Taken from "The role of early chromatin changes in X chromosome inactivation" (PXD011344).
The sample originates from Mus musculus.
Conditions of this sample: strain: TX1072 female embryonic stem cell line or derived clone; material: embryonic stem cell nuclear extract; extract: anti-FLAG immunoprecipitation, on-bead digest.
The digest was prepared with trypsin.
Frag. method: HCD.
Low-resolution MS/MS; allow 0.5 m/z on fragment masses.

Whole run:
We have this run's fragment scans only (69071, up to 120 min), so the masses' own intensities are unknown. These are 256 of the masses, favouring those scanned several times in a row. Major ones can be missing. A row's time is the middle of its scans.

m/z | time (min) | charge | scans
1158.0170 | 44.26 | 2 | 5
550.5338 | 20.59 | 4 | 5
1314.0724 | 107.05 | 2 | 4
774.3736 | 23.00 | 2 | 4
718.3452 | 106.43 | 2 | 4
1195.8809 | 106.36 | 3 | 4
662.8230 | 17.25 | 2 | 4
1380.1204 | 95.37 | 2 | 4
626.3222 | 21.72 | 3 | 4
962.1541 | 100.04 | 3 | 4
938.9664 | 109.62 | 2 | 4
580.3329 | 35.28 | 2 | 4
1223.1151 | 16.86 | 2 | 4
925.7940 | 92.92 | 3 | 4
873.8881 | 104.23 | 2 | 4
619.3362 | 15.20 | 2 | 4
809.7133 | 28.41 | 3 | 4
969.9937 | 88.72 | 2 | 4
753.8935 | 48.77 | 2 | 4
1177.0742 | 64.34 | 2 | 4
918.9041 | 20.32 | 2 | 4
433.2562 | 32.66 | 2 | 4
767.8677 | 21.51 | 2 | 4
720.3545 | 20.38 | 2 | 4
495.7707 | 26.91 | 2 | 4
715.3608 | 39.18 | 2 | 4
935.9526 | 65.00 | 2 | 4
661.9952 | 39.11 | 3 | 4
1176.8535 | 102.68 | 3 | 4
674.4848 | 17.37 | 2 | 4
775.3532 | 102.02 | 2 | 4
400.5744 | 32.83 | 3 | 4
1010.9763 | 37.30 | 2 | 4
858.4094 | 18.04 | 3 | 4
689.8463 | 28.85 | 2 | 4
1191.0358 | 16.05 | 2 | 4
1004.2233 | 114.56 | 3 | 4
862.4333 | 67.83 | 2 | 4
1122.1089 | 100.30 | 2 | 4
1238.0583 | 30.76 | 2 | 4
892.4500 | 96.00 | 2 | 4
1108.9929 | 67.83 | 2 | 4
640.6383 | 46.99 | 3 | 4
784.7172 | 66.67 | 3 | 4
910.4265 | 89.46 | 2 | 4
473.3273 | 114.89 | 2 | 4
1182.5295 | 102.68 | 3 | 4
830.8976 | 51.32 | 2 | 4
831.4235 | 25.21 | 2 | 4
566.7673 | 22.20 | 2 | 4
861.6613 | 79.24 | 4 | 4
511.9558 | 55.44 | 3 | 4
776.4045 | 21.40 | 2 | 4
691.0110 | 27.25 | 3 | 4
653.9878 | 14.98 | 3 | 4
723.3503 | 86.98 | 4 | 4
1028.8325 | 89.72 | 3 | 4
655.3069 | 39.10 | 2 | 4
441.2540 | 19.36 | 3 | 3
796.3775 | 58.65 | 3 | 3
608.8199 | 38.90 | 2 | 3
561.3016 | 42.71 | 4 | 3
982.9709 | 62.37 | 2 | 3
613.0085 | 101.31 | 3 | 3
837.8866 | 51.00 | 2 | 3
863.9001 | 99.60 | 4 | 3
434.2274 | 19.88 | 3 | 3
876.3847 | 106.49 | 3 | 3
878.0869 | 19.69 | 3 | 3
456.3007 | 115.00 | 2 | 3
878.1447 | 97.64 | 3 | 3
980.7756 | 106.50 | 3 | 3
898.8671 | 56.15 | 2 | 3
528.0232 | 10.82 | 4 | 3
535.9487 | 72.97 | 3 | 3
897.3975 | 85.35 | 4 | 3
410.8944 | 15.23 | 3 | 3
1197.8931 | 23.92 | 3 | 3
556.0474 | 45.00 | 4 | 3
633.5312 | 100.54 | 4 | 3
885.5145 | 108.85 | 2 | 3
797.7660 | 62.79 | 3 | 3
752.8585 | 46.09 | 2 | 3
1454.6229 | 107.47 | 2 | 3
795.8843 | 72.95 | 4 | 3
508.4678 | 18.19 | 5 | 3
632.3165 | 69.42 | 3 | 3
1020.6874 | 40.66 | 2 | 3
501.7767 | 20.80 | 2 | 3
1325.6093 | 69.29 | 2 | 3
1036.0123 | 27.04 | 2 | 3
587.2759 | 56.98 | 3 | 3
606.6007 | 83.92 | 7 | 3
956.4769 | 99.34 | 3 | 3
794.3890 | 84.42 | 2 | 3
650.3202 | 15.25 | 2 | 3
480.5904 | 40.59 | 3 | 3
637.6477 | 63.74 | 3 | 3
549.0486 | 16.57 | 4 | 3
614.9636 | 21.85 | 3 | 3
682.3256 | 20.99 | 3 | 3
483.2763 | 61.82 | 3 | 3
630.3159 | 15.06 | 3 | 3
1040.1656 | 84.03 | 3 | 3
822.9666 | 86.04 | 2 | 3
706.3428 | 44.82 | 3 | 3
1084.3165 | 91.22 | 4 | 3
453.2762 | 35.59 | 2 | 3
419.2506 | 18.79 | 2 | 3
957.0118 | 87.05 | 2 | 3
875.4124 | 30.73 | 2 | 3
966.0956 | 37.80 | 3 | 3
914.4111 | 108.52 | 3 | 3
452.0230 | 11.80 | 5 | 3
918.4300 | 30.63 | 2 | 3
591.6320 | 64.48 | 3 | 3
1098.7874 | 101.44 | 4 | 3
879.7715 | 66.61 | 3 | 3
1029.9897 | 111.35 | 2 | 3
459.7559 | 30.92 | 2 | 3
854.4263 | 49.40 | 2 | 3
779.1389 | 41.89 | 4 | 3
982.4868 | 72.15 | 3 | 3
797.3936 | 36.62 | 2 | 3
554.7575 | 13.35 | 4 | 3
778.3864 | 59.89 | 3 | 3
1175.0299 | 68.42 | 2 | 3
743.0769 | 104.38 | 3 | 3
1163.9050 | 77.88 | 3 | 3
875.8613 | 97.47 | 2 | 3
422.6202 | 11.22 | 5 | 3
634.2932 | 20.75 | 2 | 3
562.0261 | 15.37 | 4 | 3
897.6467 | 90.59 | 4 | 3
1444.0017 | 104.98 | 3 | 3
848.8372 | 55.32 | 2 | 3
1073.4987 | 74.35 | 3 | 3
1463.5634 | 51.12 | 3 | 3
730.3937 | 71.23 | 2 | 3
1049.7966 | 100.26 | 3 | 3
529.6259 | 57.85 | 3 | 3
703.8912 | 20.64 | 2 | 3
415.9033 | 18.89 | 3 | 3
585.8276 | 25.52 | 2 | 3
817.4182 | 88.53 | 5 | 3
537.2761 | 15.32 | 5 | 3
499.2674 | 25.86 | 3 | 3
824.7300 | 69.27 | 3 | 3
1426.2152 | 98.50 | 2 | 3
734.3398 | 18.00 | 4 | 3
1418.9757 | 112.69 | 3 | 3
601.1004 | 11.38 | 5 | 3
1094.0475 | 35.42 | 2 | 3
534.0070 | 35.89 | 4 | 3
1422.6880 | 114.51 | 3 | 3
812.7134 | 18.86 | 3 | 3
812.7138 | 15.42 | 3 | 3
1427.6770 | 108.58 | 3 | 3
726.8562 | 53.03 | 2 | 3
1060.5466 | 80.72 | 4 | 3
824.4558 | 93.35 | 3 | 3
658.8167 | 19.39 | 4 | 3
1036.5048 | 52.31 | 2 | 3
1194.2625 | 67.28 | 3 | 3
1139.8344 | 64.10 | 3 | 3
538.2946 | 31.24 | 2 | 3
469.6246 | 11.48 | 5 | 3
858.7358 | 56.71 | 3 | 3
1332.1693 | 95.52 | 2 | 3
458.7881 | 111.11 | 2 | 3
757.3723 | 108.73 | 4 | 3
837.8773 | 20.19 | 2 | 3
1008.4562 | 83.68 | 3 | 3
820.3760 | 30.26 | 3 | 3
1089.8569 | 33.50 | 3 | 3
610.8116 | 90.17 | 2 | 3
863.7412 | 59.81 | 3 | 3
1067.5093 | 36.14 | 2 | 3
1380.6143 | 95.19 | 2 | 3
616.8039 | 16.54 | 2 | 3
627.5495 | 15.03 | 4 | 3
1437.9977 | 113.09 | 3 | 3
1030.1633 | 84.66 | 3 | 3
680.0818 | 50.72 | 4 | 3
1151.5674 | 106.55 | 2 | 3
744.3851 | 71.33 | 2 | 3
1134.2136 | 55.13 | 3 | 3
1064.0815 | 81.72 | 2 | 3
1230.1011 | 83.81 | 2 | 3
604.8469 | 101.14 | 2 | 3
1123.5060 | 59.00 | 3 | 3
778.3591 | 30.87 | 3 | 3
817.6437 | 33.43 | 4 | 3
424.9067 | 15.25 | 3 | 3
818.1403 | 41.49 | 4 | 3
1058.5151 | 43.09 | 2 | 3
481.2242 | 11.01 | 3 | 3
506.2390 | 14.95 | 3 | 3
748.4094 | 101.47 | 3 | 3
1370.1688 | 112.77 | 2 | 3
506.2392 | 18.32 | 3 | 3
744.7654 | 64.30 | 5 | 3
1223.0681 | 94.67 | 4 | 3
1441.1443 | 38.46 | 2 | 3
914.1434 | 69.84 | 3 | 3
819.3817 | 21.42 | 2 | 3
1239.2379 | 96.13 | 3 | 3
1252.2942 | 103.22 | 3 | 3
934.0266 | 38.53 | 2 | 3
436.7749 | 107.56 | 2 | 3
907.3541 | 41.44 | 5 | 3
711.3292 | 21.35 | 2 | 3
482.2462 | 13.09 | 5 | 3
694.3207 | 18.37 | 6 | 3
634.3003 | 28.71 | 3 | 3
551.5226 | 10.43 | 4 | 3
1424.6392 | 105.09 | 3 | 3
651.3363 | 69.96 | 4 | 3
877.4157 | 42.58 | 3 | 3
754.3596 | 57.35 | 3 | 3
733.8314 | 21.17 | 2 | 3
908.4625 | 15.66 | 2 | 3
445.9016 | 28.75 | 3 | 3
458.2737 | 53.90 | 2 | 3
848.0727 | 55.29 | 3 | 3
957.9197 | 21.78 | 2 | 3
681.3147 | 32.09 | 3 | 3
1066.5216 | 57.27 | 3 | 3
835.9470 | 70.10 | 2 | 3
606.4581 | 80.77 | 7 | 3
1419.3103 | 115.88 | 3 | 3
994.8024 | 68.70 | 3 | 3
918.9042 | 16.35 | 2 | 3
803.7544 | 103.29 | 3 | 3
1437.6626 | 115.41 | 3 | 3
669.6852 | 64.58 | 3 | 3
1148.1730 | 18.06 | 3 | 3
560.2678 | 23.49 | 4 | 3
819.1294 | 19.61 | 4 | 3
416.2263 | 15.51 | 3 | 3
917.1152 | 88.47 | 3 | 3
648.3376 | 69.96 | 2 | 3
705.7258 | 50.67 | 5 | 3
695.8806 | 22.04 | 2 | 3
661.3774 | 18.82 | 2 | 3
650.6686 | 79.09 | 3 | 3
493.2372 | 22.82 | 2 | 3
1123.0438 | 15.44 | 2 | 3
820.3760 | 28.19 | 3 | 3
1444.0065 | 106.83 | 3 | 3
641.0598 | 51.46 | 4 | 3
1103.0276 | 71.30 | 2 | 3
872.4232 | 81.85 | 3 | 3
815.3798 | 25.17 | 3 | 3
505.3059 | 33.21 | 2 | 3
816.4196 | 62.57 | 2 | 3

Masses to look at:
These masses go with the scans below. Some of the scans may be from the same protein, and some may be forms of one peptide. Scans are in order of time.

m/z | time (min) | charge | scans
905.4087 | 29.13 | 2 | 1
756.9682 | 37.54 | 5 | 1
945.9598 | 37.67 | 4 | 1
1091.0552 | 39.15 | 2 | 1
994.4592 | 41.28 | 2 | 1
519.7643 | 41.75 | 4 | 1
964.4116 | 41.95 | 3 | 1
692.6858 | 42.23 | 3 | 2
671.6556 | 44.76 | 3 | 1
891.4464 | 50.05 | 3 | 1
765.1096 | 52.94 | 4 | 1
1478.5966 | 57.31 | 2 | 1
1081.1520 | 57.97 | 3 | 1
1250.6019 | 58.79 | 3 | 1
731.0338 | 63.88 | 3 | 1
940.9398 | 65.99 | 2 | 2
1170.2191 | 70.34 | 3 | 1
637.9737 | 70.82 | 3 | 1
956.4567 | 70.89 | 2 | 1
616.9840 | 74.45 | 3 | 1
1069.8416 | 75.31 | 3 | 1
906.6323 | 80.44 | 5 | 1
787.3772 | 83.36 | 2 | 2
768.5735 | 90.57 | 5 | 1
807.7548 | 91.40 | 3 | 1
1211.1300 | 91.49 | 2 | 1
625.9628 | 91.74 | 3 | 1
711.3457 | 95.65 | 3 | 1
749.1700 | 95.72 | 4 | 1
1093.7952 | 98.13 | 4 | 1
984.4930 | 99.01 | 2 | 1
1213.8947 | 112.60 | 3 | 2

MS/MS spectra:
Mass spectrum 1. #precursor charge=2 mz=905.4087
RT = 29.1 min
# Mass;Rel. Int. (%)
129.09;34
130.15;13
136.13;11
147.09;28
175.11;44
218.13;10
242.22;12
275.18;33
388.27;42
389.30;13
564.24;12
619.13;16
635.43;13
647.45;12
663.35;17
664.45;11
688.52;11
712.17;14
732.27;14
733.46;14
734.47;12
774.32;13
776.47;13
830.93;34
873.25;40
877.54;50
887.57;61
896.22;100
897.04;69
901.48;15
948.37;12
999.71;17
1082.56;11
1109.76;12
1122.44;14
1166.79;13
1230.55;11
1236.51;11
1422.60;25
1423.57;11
Fragment assignments:
y1+: 147.09
y2+: 218.13
y3+: 275.18
y4+: 388.27
y7+: 688.52
y9+: 948.37
b6+: 733.46
b9+: 1122.44
b10+: 1236.51
b12+: 1422.60
y1-H2O+: 129.09
p-H2O++: 896.22
y4+ 13C: 389.30
b12+ 13C: 1423.57
Best match: EGQFRDEMENADLGAK
Estimated probability: 99%

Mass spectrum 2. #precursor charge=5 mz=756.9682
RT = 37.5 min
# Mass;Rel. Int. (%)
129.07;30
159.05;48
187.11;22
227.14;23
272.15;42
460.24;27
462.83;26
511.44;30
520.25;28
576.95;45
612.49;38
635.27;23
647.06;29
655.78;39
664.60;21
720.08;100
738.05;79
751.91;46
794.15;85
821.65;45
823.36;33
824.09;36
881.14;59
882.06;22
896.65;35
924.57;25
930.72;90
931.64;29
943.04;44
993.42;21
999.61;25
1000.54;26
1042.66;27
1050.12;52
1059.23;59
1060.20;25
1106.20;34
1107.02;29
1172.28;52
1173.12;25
Fragment assignments:
y5+: 520.25
y6+: 635.27
y7+: 821.65
y9+: 993.42
y15++: 823.36
y16++: 881.14
y17++: 930.72
y20++: 1059.23
y22++: 1172.28
b8+: 924.57
b8++: 462.83
b9++: 511.44
b10++: 576.95
b11++: 612.49
b12++: 655.78
b13++: 720.08
b12-H2O++: 647.06
a1+ or y1-H2O+: 129.07
imm W: 159.05
Best match: RKQPPTSEPMASQPEGSLVDGQRVPDTAWDGTQSK
Estimated probability: 90%

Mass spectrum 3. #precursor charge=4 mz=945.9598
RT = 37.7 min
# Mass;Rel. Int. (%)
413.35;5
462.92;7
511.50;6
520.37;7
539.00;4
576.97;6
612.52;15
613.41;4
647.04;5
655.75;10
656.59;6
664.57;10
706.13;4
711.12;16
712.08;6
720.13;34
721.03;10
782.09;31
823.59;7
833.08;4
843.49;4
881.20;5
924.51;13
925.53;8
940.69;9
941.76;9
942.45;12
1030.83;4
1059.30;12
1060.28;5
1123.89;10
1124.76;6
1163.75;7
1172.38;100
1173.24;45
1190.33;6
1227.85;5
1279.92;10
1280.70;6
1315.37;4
Same neutral mass as scan 2, in a different charge state and at about the same time. The peaks in common include that scan's b11++, b12++, b13++, y5+, y15++, y16++, y20++ and y22++.
Fragment assignments:
y5+: 520.37
y15++: 823.59
y16++: 881.20
y19++: 1030.83
y20++: 1059.30
y22++: 1172.38
y22+++: 782.09
y25++: 1315.37
b3+: 413.35
b8+: 924.51
b8++: 462.92
b9++: 511.50
b10++: 576.97
b11++: 612.52
b12++: 655.75
b13++: 720.13
b15++: 833.08
b13-H2O++: 711.12
y21++ or y32+++: 1123.89
y24++ or b24-H2O++: 1279.92
b8+ 13C: 925.53
Best match: RKQPPTSEPMASQPEGSLVDGQRVPDTAWDGTQSK
Estimated probability: 90%

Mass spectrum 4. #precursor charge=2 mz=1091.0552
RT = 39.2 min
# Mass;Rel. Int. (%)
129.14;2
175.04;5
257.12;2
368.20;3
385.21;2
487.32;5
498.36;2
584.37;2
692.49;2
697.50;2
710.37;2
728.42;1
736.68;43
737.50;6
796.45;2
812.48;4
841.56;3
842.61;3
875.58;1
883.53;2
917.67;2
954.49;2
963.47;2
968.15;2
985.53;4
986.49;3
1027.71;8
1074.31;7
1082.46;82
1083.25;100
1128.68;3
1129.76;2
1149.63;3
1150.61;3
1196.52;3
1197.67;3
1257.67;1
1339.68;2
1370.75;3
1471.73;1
Fragment assignments:
y1+: 175.04
y4+: 487.32
y9+: 985.53
y14+: 1471.73
y14++: 736.68
y18++: 963.47
b2+: 257.12
b3+: 385.21
b6+: 710.37
b11+: 1196.52
b17++: 883.53
b3-NH3+: 368.20
p-H2O++: 1082.46
y9+ 13C: 986.49
b11+ 13C: 1197.67
Best match: QQQLPDGTGRDLNAAEALQR
Estimated probability: 90%

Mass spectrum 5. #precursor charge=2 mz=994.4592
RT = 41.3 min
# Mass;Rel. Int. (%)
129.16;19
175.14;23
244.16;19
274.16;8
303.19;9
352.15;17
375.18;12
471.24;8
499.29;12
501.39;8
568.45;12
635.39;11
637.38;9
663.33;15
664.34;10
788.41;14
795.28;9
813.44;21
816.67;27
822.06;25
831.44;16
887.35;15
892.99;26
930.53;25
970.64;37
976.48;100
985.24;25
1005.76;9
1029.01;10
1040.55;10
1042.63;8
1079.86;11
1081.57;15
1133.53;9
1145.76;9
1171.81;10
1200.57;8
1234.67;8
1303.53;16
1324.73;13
Fragment assignments:
y4+: 375.18
y8+: 788.41
y11+: 1133.53
y13+: 1303.53
y16++: 887.35
b3+: 352.15
b4+: 499.29
b8+: 970.64
b10+: 1200.57
y1-H2O+: 129.16
y2-NH3+: 244.16
a4+: 471.24
Best match: VDHFWGLDDDGDLKGGNK
Estimated probability: 90%

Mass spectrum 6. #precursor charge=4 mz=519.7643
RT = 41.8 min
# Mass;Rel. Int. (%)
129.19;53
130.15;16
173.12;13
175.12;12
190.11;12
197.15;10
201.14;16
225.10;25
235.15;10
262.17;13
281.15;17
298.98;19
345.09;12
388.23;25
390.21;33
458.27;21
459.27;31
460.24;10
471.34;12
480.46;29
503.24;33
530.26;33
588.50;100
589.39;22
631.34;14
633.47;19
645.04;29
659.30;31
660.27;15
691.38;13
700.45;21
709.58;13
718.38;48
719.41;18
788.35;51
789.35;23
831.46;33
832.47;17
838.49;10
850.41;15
Fragment assignments:
y1+: 175.12
y2+: 262.17
y3+: 390.21
y4+: 503.24
y5+: 631.34
y6+: 718.38
y7+: 831.46
y8++: 480.46
y10++: 588.50
y11++: 645.04
y12++: 709.58
b2+: 225.10
b3+: 388.23
b4+: 459.27
b5+: 530.26
b6+: 659.30
b7+: 788.35
a2+: 197.15
y12-H2O++ or y6-H2O+: 700.45
b4+ 13C: 460.24
b6+ 13C: 660.27
y6+ 13C: 719.41
b7+ 13C: 789.35
y7+ 13C: 832.47
Best match: SHYAAEEISEKLSQLQSR
Estimated probability: 99%

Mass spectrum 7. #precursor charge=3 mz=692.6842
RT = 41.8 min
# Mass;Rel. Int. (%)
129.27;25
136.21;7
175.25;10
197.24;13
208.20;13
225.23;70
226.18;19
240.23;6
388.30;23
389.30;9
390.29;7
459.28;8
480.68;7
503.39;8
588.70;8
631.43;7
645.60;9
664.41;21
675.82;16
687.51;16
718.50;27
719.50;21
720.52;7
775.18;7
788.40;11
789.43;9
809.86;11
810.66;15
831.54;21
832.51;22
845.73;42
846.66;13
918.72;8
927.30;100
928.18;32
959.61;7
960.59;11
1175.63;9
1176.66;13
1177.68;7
Same neutral mass as scan 6, at another charge and at about the same time. Shared peaks include that scan's b7+, y1+, y4+, y5+, y6+, y7+, y8++ and y10++.
Fragment assignments:
y1+: 175.25
y4+: 503.39
y5+: 631.43
y6+: 718.50
y7+: 831.54
y8+: 959.61
y8++: 480.68
y10+: 1175.63
y10++: 588.70
y14++: 809.86
b2+: 225.23
b3+: 388.30
b4+: 459.28
b7+: 788.40
b2-NH3+: 208.20
a2+: 197.24
imm Y: 136.21
Best match: SHYAAEEISEKLSQLQSR
Estimated probability: 99%

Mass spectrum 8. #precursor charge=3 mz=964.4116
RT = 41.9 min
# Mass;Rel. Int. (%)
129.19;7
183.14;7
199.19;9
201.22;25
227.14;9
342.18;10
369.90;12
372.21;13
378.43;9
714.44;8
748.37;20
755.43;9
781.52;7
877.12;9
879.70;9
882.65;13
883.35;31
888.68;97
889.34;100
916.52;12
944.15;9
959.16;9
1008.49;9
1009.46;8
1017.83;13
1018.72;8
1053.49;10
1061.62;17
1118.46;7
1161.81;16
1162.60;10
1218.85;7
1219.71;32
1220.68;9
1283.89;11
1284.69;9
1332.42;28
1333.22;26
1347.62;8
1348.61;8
Fragment assignments:
y5+: 714.44
y7+: 916.52
y8+: 1053.49
y10+: 1347.62
y14++: 879.70
y15++: 944.15
y16++: 1017.83
y18++: 1118.46
y19++: 1161.81
y21++: 1283.89
y22++: 1332.42
y22+++: 888.68
y16-H2O++: 1008.49
a2+: 201.22
Best match: EVPEDSNSFESSHVYMHSDYNVYR
Estimated probability: 99%

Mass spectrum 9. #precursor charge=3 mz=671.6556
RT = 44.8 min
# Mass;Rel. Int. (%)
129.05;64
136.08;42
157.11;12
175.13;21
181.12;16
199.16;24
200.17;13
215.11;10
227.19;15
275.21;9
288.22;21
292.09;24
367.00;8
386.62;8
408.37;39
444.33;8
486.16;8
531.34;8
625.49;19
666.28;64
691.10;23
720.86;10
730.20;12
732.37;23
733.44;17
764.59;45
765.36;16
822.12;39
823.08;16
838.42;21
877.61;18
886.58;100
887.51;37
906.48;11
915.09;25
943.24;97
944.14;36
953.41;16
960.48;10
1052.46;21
Fragment assignments:
y1+: 175.13
y2+: 288.22
y3+: 444.33
y7++: 408.37
y9++: 531.34
y11++: 625.49
y12++: 691.10
y13++: 764.59
y14++: 822.12
y15++: 886.58
y16++: 943.24
b4+: 486.16
b13++: 720.86
y1-H2O+: 157.11
y15-H2O++: 877.61
Best match: KLEDFMSTMDANGERIR
Estimated probability: 99%

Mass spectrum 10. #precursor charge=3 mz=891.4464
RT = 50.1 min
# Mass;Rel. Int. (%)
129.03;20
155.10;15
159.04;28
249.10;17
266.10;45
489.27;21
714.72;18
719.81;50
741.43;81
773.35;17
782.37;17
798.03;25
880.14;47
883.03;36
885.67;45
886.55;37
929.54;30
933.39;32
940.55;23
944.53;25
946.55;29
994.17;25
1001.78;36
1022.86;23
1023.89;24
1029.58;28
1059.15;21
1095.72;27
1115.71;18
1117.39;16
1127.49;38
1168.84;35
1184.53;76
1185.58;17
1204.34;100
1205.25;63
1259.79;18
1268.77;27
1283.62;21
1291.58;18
Fragment assignments:
y4+: 489.27
y8+: 946.55
y16++: 929.54
y17++: 994.17
y18++: 1029.58
y20++: 1168.84
y21++: 1204.34
b2+: 266.10
b11+: 1184.53
b13++: 714.72
b2-NH3+: 249.10
p-H2O+++: 885.67
imm W: 159.04
b11+ 13C: 1185.58
Best match: HQAFMAELAANKDWLDKVDKEGR
Estimated probability: 90%

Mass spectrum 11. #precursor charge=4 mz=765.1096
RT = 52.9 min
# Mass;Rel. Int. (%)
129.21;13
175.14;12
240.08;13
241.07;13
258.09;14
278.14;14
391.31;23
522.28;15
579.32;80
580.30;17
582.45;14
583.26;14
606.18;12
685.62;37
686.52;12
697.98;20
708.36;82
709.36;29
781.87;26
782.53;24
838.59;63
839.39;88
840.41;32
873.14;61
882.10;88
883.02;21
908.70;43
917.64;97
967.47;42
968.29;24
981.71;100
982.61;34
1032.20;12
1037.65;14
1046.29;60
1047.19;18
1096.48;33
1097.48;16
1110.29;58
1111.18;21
Fragment assignments:
y2+: 278.14
y3+: 391.31
y4+: 522.28
y5+: 579.32
y6+: 708.36
y7+: 839.39
y8+: 967.47
y9+: 1096.48
b16++: 781.87
b17++: 838.59
b18++: 882.10
b19++: 917.64
b20++: 981.71
b21++: 1046.29
b21+++: 697.98
b22++: 1110.29
b18-H2O++: 873.14
b19-H2O++: 908.70
y1+ or b2+: 175.14
y5+ 13C: 580.30
y6+ 13C: 709.36
y7+ 13C: 840.41
y8+ 13C: 968.29
y9+ 13C: 1097.48
Best match: SSEAAHGATLPTRGPELSAQEQMEGMLCR
Estimated probability: 99%

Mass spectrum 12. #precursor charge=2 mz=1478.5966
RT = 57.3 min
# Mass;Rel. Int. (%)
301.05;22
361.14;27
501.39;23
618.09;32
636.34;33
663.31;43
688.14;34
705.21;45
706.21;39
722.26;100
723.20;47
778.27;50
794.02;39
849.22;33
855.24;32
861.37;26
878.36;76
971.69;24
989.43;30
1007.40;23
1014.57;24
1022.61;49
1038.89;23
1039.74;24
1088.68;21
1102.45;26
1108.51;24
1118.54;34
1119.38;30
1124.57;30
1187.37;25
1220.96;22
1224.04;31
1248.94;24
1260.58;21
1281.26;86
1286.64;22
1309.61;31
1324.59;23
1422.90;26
Fragment assignments:
y3+: 361.14
y7+: 722.26
y9+: 878.36
b2+: 301.05
b5+: 663.31
b6+: 778.27
b7+: 849.22
y7-NH3+: 705.21
y9-NH3+: 861.37
y10-NH3+: 989.43
y11-NH3+: 1102.45
y7+ 13C: 723.20
Best match: HYAQYDADDDENTVAELQGVSGNCNNN
Estimated probability: 90%

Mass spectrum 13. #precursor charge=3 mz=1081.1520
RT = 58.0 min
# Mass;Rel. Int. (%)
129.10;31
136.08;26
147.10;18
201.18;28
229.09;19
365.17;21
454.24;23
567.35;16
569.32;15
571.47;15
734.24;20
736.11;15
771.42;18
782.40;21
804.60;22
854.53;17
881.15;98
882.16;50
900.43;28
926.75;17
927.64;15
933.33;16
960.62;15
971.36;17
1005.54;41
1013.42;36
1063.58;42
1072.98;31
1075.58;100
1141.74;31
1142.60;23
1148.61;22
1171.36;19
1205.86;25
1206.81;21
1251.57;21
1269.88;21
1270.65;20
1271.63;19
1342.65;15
Fragment assignments:
y1+: 147.10
y3+: 365.17
y6+: 771.42
y7+: 900.43
y8+: 1013.42
y9++: 571.47
y10+: 1270.65
y12++: 736.11
y18++: 1141.74
y19++: 1205.86
y20++: 1269.88
y23+++: 971.36
b2+: 229.09
b10+: 1251.57
b13++: 804.60
b19++: 1171.36
y1-H2O+: 129.10
a2+: 201.18
imm Y: 136.08
y10+ 13C: 1271.63
Best match: DLTDEEKQEYLNEYEAEKIEYNESMK selected as M+1
Estimated probability: 70%
Other contenders: DLTDEEKQEYLN[Deamidated]EYEAEKIEYNESMK 10%

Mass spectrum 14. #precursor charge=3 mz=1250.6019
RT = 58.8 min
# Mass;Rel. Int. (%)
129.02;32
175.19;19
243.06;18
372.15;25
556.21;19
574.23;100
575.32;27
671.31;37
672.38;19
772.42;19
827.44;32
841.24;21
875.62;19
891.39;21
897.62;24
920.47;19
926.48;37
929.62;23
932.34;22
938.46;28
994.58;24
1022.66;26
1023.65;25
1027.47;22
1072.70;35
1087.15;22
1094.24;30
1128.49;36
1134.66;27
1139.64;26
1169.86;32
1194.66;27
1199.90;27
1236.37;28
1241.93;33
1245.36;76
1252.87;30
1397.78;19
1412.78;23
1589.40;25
Fragment assignments:
y7+: 772.42
y15++: 897.62
y25++: 1412.78
y32+++: 1169.86
b3+: 243.06
b4+: 372.15
b10+: 926.48
b11+: 1027.47
b19++: 929.62
y1-H2O+: 129.02
b19-H2O++: 920.47
b6-H2O+ or y5-H2O+: 556.21
b6+ or y5+: 574.23
b7+ or y6+: 671.31
b9+ or y22+++: 827.44
Best match: GGKESDPGVVTQDVNTTTAVLQNENEYMTPVRDGK
Estimated probability: 90%

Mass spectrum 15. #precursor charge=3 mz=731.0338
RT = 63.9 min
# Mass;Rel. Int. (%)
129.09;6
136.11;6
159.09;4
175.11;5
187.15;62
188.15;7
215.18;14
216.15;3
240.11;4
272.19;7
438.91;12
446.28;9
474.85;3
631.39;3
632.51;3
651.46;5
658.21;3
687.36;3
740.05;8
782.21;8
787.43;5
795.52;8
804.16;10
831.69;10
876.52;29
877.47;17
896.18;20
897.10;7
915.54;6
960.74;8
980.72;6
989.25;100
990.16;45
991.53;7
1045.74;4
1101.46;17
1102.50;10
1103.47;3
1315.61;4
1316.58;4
Fragment assignments:
y1+: 175.11
y5+: 651.46
y7+: 876.52
y7++: 438.91
y8+: 991.53
y13++: 782.21
y14++: 831.69
y15++: 896.18
y16++: 960.74
y17++: 989.25
y18++: 1045.74
b2+: 215.18
b3+: 272.19
b12+: 1315.61
b12++: 658.21
a2+: 187.15
y7+ 13C: 877.47
b12+ 13C: 1316.58
Best match: TLGEEVTRDQADPQCLFLR
Estimated probability: 99%

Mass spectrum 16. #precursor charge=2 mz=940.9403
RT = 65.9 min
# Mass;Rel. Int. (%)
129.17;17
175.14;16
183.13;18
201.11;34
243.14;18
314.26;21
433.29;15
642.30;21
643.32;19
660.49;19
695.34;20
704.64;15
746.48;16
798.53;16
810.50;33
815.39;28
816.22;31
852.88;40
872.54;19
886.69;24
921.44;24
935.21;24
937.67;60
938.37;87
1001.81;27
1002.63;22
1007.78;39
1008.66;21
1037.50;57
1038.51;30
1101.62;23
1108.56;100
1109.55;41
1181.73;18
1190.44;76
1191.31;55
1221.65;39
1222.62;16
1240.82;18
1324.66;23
Fragment assignments:
y4+: 433.29
y6+: 695.34
y7+: 810.50
y8+: 938.37
y9+: 1037.50
y10+: 1108.56
y11+: 1221.65
y12+: 1324.66
b2+: 201.11
b3+: 314.26
b6+: 660.49
y1-H2O+: 129.17
y8-NH3+: 921.44
b2-H2O+: 183.13
b6-H2O+: 642.30
y9+ 13C: 1038.51
y10+ 13C: 1109.55
y11+ 13C: 1222.62
Best match: EALENCIAVQDFDQASK
Estimated probability: 99%

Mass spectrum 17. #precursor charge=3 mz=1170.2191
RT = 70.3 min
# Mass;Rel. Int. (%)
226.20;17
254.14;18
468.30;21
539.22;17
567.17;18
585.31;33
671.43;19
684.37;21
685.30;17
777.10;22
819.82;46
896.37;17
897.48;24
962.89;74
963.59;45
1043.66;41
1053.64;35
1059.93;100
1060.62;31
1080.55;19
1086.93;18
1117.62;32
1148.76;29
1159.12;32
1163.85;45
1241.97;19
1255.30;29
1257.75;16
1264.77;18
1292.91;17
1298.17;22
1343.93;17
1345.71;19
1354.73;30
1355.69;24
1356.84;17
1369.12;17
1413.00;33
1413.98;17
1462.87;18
Fragment assignments:
y6+: 671.43
y13++: 777.10
y23++: 1298.17
y25++: 1413.00
y26++: 1462.87
y29+++: 1059.93
b6+: 585.31
b7+: 684.37
b25++: 1369.12
b5-H2O+: 468.30
b6-H2O+: 567.17
b9-H2O+: 896.37
b22-H2O++: 1148.76
b9-NH3+ or y15++: 897.48
Best match: ESDPGVVTQ[Deamidated]DVNTTTAVLQNENEYMTPVRDGK
Estimated probability: 35%
Other contenders: ESDPGVVTQDVN[Deamidated]TTTAVLQNENEYMTPVRDGK 5%

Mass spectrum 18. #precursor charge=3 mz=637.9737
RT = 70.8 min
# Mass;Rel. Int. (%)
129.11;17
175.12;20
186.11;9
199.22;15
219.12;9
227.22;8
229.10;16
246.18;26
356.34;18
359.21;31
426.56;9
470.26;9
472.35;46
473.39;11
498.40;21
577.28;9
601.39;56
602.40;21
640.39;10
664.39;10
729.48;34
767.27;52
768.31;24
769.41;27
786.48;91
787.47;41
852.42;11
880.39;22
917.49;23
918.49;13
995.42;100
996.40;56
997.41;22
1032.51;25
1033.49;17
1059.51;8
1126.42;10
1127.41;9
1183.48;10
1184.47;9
Fragment assignments:
y1+: 175.12
y2+: 246.18
y3+: 359.21
y4+: 472.35
y5+: 601.39
y6+: 729.48
y7+: 786.48
y8+: 917.49
y9+: 1032.51
b5+: 577.28
b6+: 664.39
b7+: 767.27
b8+: 880.39
b9+: 995.42
b9++: 498.40
b10+: 1126.42
b11+: 1183.48
y2-NH3+: 229.10
y7-NH3+: 769.41
y4+ 13C: 473.39
y5+ 13C: 602.40
b7+ 13C: 768.31
y7+ 13C: 787.47
y8+ 13C: 918.49
b9+ 13C: 996.40
y9+ 13C: 1033.49
b10+ 13C: 1127.41
b11+ 13C: 1184.47
Best match: ADRFSSCIDMGQELLAR
Estimated probability: 99%

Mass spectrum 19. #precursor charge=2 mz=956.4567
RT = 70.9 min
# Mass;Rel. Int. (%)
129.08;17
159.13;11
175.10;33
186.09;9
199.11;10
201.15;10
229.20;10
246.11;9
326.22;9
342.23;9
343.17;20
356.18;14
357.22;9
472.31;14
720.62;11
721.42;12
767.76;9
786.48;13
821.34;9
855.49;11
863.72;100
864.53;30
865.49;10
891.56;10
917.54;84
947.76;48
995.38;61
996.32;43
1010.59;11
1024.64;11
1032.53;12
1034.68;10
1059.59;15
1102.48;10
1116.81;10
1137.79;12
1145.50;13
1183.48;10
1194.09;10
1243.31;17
The same neutral mass as scan 18, in a different charge state and at about the same time. Recurring here: scan 18's b9+, b11+, y1+, y2+, y4+, y7+, y8+ and y9+.
Fragment assignments:
y1+: 175.10
y2+: 246.11
y4+: 472.31
y7+: 786.48
y8+: 917.54
y9+: 1032.53
y10+: 1145.50
y15++: 863.72
b3+: 343.17
b9+: 995.38
b11+: 1183.48
y2-NH3+: 229.20
y3-NH3+: 342.23
b3-NH3+: 326.22
a2+: 159.13
p-H2O++: 947.76
b9+ 13C: 996.32
Best match: ADRFSSCIDMGQELLAR
Estimated probability: 99%

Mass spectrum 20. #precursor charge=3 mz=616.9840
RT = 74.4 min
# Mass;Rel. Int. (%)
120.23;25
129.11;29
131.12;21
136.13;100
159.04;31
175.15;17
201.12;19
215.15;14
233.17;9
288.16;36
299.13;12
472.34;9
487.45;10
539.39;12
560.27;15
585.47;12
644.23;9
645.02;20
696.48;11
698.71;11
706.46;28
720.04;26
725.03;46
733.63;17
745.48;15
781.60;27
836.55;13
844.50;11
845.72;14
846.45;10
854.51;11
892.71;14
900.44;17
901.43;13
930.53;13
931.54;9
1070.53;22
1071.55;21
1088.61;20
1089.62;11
Fragment assignments:
y1+: 175.15
y6+: 745.48
y7+: 844.50
y8++: 487.45
y9+: 1088.61
y11++: 645.02
y12++: 696.48
y13++: 725.03
y14++: 781.60
b2+: 159.04
b3+: 288.16
y10-H2O++: 585.47
a2+: 131.12
y9+ 13C: 1089.62
Best match: SAELGCTVDEVESLIKR
Estimated probability: 99%

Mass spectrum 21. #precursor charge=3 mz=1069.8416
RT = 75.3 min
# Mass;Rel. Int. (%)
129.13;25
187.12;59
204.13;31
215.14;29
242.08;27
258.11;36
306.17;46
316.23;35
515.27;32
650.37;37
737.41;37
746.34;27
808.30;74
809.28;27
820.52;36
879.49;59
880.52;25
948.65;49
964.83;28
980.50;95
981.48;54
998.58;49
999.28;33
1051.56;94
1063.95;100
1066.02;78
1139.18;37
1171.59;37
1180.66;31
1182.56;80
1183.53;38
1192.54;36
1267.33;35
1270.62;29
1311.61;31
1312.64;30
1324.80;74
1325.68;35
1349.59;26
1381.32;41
Fragment assignments:
y2+: 306.17
y21++: 1267.33
y22++: 1324.80
y23++: 1381.32
y24+++: 964.83
y25+++: 998.58
b2+: 215.14
b3+: 316.23
b13++: 737.41
a2+: 187.12
p-H2O+++: 1063.95
Best match: TITMLDEQGEQLNRIEEGMDQINKDMR
Estimated probability: 90%

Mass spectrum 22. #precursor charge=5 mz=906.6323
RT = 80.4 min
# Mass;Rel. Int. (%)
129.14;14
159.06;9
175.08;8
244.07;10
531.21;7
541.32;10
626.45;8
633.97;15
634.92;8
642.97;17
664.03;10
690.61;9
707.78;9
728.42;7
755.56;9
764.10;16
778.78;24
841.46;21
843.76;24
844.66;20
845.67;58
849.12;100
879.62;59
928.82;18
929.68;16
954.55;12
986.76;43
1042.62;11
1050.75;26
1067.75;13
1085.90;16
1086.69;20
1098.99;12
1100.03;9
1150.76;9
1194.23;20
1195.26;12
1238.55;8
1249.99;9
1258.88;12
Fragment assignments:
y1+: 175.08
y4+: 541.32
y11++: 664.03
y15++: 879.62
y17++: 986.76
y18++: 1050.75
y19++: 1085.90
y20++: 1150.76
y21++: 1194.23
y22++: 1258.88
b7+: 841.46
b8+: 954.55
b11++: 642.97
b13++: 764.10
Best match: LRAENQELDQSLELMDQESEAQDVAMTQTLQSLKDTQHR
Estimated probability: 90%

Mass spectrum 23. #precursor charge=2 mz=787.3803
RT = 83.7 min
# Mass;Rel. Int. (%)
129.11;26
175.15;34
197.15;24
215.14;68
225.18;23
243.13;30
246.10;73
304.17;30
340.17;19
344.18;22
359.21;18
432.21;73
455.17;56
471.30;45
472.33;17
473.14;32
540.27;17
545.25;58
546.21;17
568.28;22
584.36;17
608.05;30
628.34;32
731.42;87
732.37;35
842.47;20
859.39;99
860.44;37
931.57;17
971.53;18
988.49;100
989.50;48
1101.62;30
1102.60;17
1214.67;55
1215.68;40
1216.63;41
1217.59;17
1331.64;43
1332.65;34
Fragment assignments:
y1+: 175.15
y2+: 304.17
y3+: 432.21
y4+: 545.25
y5+: 731.42
y6+: 859.39
y7+: 988.49
y8+: 1101.62
y9+: 1216.63
y10+: 1331.64
b2+: 243.13
b4+: 473.14
y6-NH3+: 842.47
y7-NH3+: 971.53
b2-H2O+: 225.18
b3-H2O+: 340.17
b4-H2O+: 455.17
b5-H2O+: 568.28
a2+: 215.14
y4+ 13C: 546.21
y5+ 13C: 732.37
y6+ 13C: 860.44
y7+ 13C: 989.50
y8+ 13C: 1102.60
y9+ 13C: 1217.59
y10+ 13C: 1332.65
Best match: ELDDLEQWIQER
Estimated probability: 99%

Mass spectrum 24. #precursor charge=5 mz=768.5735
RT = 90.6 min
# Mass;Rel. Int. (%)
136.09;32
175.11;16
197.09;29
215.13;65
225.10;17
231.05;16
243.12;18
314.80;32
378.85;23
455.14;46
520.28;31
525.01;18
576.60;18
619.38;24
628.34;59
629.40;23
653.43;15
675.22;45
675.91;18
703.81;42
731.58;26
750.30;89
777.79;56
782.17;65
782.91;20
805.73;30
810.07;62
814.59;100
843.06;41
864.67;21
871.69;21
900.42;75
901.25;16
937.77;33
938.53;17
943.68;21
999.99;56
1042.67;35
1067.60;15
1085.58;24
Fragment assignments:
y1+: 175.11
y4+: 520.28
y5+: 619.38
y6++: 378.85
y8++: 525.01
y12++: 731.58
y14++: 864.67
y16++: 943.68
y24+++: 937.77
y27+++: 1085.58
b2+: 243.12
b13++: 843.06
b2-H2O+: 225.10
b4-H2O+: 455.14
a2+: 215.13
imm Y: 136.09
Best match: ELDDLEQWIQEREVVAASHELGQDYEHVTMLR
Estimated probability: 99%

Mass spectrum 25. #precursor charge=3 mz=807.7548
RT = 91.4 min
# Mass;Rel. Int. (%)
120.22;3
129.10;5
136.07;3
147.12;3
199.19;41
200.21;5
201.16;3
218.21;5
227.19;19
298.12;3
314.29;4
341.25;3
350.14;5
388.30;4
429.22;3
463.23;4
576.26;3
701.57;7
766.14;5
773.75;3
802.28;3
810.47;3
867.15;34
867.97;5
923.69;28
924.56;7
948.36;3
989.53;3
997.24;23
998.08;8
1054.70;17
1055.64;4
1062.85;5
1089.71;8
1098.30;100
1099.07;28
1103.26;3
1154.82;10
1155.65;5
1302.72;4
Fragment assignments:
y1+: 147.12
y2+: 218.21
y4+: 388.30
y13+: 1302.72
y14++: 701.57
y15++: 766.14
y17++: 867.15
y18++: 923.69
y19++: 997.24
y20++: 1054.70
y21++: 1098.30
y22++: 1154.82
b2+: 227.19
b4+: 429.22
b5+: 576.26
y1-H2O+: 129.10
a2+: 199.19
imm F: 120.22
Best match: LLSDFLDSEVSELRTGAAEGLAK
Estimated probability: 99%

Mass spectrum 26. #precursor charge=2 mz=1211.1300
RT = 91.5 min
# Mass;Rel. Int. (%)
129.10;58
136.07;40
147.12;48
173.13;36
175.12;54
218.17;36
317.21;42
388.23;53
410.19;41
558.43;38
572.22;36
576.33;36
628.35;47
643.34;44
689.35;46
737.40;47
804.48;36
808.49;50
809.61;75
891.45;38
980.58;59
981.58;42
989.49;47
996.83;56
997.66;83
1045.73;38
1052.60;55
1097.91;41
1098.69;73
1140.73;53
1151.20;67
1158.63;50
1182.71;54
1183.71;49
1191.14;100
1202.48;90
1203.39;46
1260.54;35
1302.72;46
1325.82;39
The same neutral mass as scan 25, at another charge and at about the same time. The peaks in common include that scan's b5+, y1+, y2+, y4+ and y13+.
Fragment assignments:
y1+: 147.12
y2+: 218.17
y4+: 388.23
y13+: 1302.72
y16++: 809.61
b5+: 576.33
b6+: 689.35
b7+: 804.48
b8+: 891.45
y1-H2O+: 129.10
p-H2O++: 1202.48
Best match: LLSDFLDSEVSELRTGAAEGLAK
Estimated probability: 99%

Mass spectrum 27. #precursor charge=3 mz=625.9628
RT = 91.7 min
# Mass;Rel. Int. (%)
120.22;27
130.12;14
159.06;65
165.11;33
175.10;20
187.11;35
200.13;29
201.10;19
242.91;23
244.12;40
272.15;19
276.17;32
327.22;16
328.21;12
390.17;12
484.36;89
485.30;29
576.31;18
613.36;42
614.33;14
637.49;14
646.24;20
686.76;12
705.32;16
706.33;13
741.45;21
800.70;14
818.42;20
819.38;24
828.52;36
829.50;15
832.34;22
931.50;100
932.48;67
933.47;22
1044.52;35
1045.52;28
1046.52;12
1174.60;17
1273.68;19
Fragment assignments:
y1+: 175.10
y4+: 484.36
y4++: 242.91
y5+: 613.36
y6+: 741.45
y7+: 828.52
y8+: 931.50
y9+: 1044.52
b2+: 187.11
b3+: 244.12
b7+: 646.24
b8+: 832.34
y4+ 13C: 485.30
y5+ 13C: 614.33
y7+ 13C: 829.50
y8+ 13C: 932.48
y9+ 13C: 1045.52
Best match: DAGMAEAWLCSQEPLVR
Estimated probability: 99%

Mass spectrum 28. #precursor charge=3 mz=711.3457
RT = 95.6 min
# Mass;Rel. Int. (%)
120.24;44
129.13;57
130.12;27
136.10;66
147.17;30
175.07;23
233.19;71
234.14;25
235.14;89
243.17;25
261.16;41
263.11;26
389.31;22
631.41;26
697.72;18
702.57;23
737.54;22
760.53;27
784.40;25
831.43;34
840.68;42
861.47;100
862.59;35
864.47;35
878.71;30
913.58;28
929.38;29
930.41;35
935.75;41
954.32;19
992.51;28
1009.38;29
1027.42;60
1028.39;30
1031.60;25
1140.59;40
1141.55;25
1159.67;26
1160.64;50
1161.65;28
Fragment assignments:
y1+: 147.17
y3+: 389.31
y5+: 631.41
y6+: 760.53
y7+: 861.47
y8+: 992.51
y15++: 878.71
y16++: 935.75
b2+: 263.11
b7+: 784.40
b8+: 913.58
b9+: 1027.42
b10+: 1140.59
b16++: 929.38
y1-H2O+: 129.13
a2+: 235.14
y17++ or b9-H2O+: 1009.38
imm F: 120.24
y7+ 13C: 862.59
b9+ 13C: 1028.39
b10+ 13C: 1141.55
Best match: DFIDGHVENLMTELEIEK
Estimated probability: 99%

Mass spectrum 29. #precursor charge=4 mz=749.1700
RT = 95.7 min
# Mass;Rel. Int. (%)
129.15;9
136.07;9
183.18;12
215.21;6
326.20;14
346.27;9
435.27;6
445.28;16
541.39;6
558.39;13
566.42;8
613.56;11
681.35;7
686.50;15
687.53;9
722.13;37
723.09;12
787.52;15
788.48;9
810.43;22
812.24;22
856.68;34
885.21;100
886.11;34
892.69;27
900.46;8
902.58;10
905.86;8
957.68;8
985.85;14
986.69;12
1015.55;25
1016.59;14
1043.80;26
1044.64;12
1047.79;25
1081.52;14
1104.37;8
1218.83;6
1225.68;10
Fragment assignments:
y3+: 346.27
y4+: 445.28
y5+: 558.39
y6+: 686.50
y8+: 900.46
y9+: 1015.55
y11+: 1225.68
y11++: 613.56
b7+: 902.58
b12++: 722.13
b15++: 885.21
b18++: 1047.79
b21++: 1218.83
y2-NH3+: 215.21
y5-NH3+: 541.39
a1+: 129.15
y7+ or b6+: 787.52
b14-H2O++ or y22+++: 812.24
imm Y: 136.07
y6+ 13C: 687.53
y9+ 13C: 1016.59
Best match: RLQYLIDLGRVDPTQPIDLTQLVNGR
Estimated probability: 99%

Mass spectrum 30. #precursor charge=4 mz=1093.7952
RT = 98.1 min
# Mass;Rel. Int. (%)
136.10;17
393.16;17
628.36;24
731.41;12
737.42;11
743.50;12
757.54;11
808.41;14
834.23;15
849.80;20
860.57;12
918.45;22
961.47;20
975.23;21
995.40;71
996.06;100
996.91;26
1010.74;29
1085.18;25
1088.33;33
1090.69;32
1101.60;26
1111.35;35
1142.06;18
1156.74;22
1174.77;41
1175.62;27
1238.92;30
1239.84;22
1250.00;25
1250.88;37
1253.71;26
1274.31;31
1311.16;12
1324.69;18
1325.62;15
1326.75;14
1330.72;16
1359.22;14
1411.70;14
Fragment assignments:
y6+: 731.41
y7+: 860.57
y8+: 961.47
y9+: 1090.69
y10+: 1253.71
y11+: 1324.69
y12+: 1411.70
b16++: 918.45
b17++: 975.23
b21++: 1174.77
b22++: 1238.92
b23++: 1274.31
b20-H2O++: 1101.60
imm Y: 136.10
y11+ 13C: 1325.62
Best match: KELAELESALQEQHEVNASLQQAQGDLSAYETELETQLK selected as M+1
Estimated probability: 85%

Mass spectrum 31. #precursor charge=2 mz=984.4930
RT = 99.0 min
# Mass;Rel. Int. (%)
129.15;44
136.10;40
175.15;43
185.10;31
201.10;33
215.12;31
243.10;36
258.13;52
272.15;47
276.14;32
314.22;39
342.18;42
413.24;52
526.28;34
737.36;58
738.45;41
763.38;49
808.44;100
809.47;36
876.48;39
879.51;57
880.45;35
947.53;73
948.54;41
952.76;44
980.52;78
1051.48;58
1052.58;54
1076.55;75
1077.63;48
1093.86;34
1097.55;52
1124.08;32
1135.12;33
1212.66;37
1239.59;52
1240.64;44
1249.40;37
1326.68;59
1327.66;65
Fragment assignments:
y1+: 175.15
y2+: 276.14
y7+: 763.38
y8+: 876.48
y9+: 947.53
y10+: 1076.55
y11+: 1239.59
y12+: 1326.68
b3+: 272.15
imm Y: 136.10
y9+ 13C: 948.54
y10+ 13C: 1077.63
y11+ 13C: 1240.64
Best match: VATLEQSYEALCELAATR
Estimated probability: 99%

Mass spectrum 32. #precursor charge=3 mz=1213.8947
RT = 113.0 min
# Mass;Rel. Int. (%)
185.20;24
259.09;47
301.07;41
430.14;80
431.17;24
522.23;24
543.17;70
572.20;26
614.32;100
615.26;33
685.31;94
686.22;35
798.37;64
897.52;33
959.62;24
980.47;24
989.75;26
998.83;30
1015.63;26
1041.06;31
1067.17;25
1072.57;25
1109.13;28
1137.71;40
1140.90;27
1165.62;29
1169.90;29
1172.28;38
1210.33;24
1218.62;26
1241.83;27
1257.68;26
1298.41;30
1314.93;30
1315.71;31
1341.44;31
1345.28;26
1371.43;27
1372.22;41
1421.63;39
Fragment assignments: none
Best match: no peptide assigned

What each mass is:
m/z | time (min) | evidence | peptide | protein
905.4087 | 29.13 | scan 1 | EGQFRDEMENADLGAK | Cntrl
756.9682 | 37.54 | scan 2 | RKQPPTSEPMASQPEGSLVDGQRVPDTAWDGTQSK | Sptbn2
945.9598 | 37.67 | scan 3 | RKQPPTSEPMASQPEGSLVDGQRVPDTAWDGTQSK | Sptbn2
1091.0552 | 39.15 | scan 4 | QQQLPDGTGRDLNAAEALQR | Sptbn2
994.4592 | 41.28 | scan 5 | VDHFWGLDDDGDLKGGNK | Sun1
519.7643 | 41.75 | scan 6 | SHYAAEEISEKLSQLQSR | Sptbn2
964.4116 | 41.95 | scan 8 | EVPEDSNSFESSHVYMHSDYNVYR | Ppp1r9a
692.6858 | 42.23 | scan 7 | SHYAAEEISEKLSQLQSR | Sptbn2
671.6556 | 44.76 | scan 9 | KLEDFMSTMDANGERIR | Sptbn2
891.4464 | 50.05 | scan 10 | HQAFMAELAANKDWLDKVDKEGR | Sptbn2
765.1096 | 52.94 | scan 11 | SSEAAHGATLPTRGPELSAQEQMEGMLCR | Sptbn2
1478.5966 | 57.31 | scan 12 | HYAQYDADDDENTVAELQGVSGNCNNN | Ppp1r9a
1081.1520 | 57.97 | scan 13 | DLTDEEKQEYLNEYEAEKIEYNESMK selected as M+1 (uncertain) | Smarce1, if the peptide is right
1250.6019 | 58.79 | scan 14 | GGKESDPGVVTQDVNTTTAVLQNENEYMTPVRDGK | Ncapg
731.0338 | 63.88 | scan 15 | TLGEEVTRDQADPQCLFLR | Sptbn2
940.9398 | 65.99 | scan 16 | EALENCIAVQDFDQASK | Ncapg
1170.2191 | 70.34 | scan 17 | ESDPGVVTQ[Deamidated]DVNTTTAVLQNENEYMTPVRDGK (only a guess) | Ncapg, if the peptide is right
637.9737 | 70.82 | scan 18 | ADRFSSCIDMGQELLAR | Sptbn2
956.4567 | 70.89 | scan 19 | ADRFSSCIDMGQELLAR | Sptbn2
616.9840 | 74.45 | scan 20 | SAELGCTVDEVESLIKR | Sptbn2
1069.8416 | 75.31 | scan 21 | TITMLDEQGEQLNRIEEGMDQINKDMR | Snap23
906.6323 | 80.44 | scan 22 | LRAENQELDQSLELMDQESEAQDVAMTQTLQSLKDTQHR | Haus5
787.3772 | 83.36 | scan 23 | ELDDLEQWIQER | Sptbn2
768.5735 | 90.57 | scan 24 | ELDDLEQWIQEREVVAASHELGQDYEHVTMLR | Sptbn2
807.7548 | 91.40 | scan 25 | LLSDFLDSEVSELRTGAAEGLAK | Ncapg
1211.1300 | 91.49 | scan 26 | LLSDFLDSEVSELRTGAAEGLAK | Ncapg
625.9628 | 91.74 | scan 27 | DAGMAEAWLCSQEPLVR | Sptbn2
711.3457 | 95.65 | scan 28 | DFIDGHVENLMTELEIEK | Cntrl
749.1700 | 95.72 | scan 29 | RLQYLIDLGRVDPTQPIDLTQLVNGR | Mrpl15
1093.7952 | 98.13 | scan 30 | KELAELESALQEQHEVNASLQQAQGDLSAYETELETQLK selected as M+1 | Cntrl
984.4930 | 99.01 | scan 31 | VATLEQSYEALCELAATR | Sptbn2
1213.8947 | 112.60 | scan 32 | unknown | -

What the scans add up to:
- Scans 1, 28 and 30: 3 peptides of Centriolin (Cntrl, A2AL36). These scans cover residues 676-714, 1055-1070 and 1395-1412 of its 2334 residues.
- Scans 2, 3, 4, 6, 7, 9, 10, 11, 15, 18, 19, 20, 23, 24, 27 and 31: 13 peptides of Spectrin beta chain (Sptbn2, Q68FG2). These scans cover residues 616-633, 1126-1144, 1213-1229, 1319-1341, 1702-1733, 1821-1840, 1960-1994, 2021-2054, 2095-2129 and 2199-2227 of its 2388 residues.
- Scans 8 and 12: 2 peptides of Protein phosphatase 1, regulatory subunit 9A (Ppp1r9a, H3BJD0). These scans cover residues 383-406 and 621-647 of its 977 residues.
- Scans 14, 16, 25 and 26: 3 peptides of Non-SMC condensin I complex, subunit G (Ncapg, E9PWG6). These scans cover residues 502-518, 693-715 and 895-929 of its 1004 residues. Scan 17 may belong here too.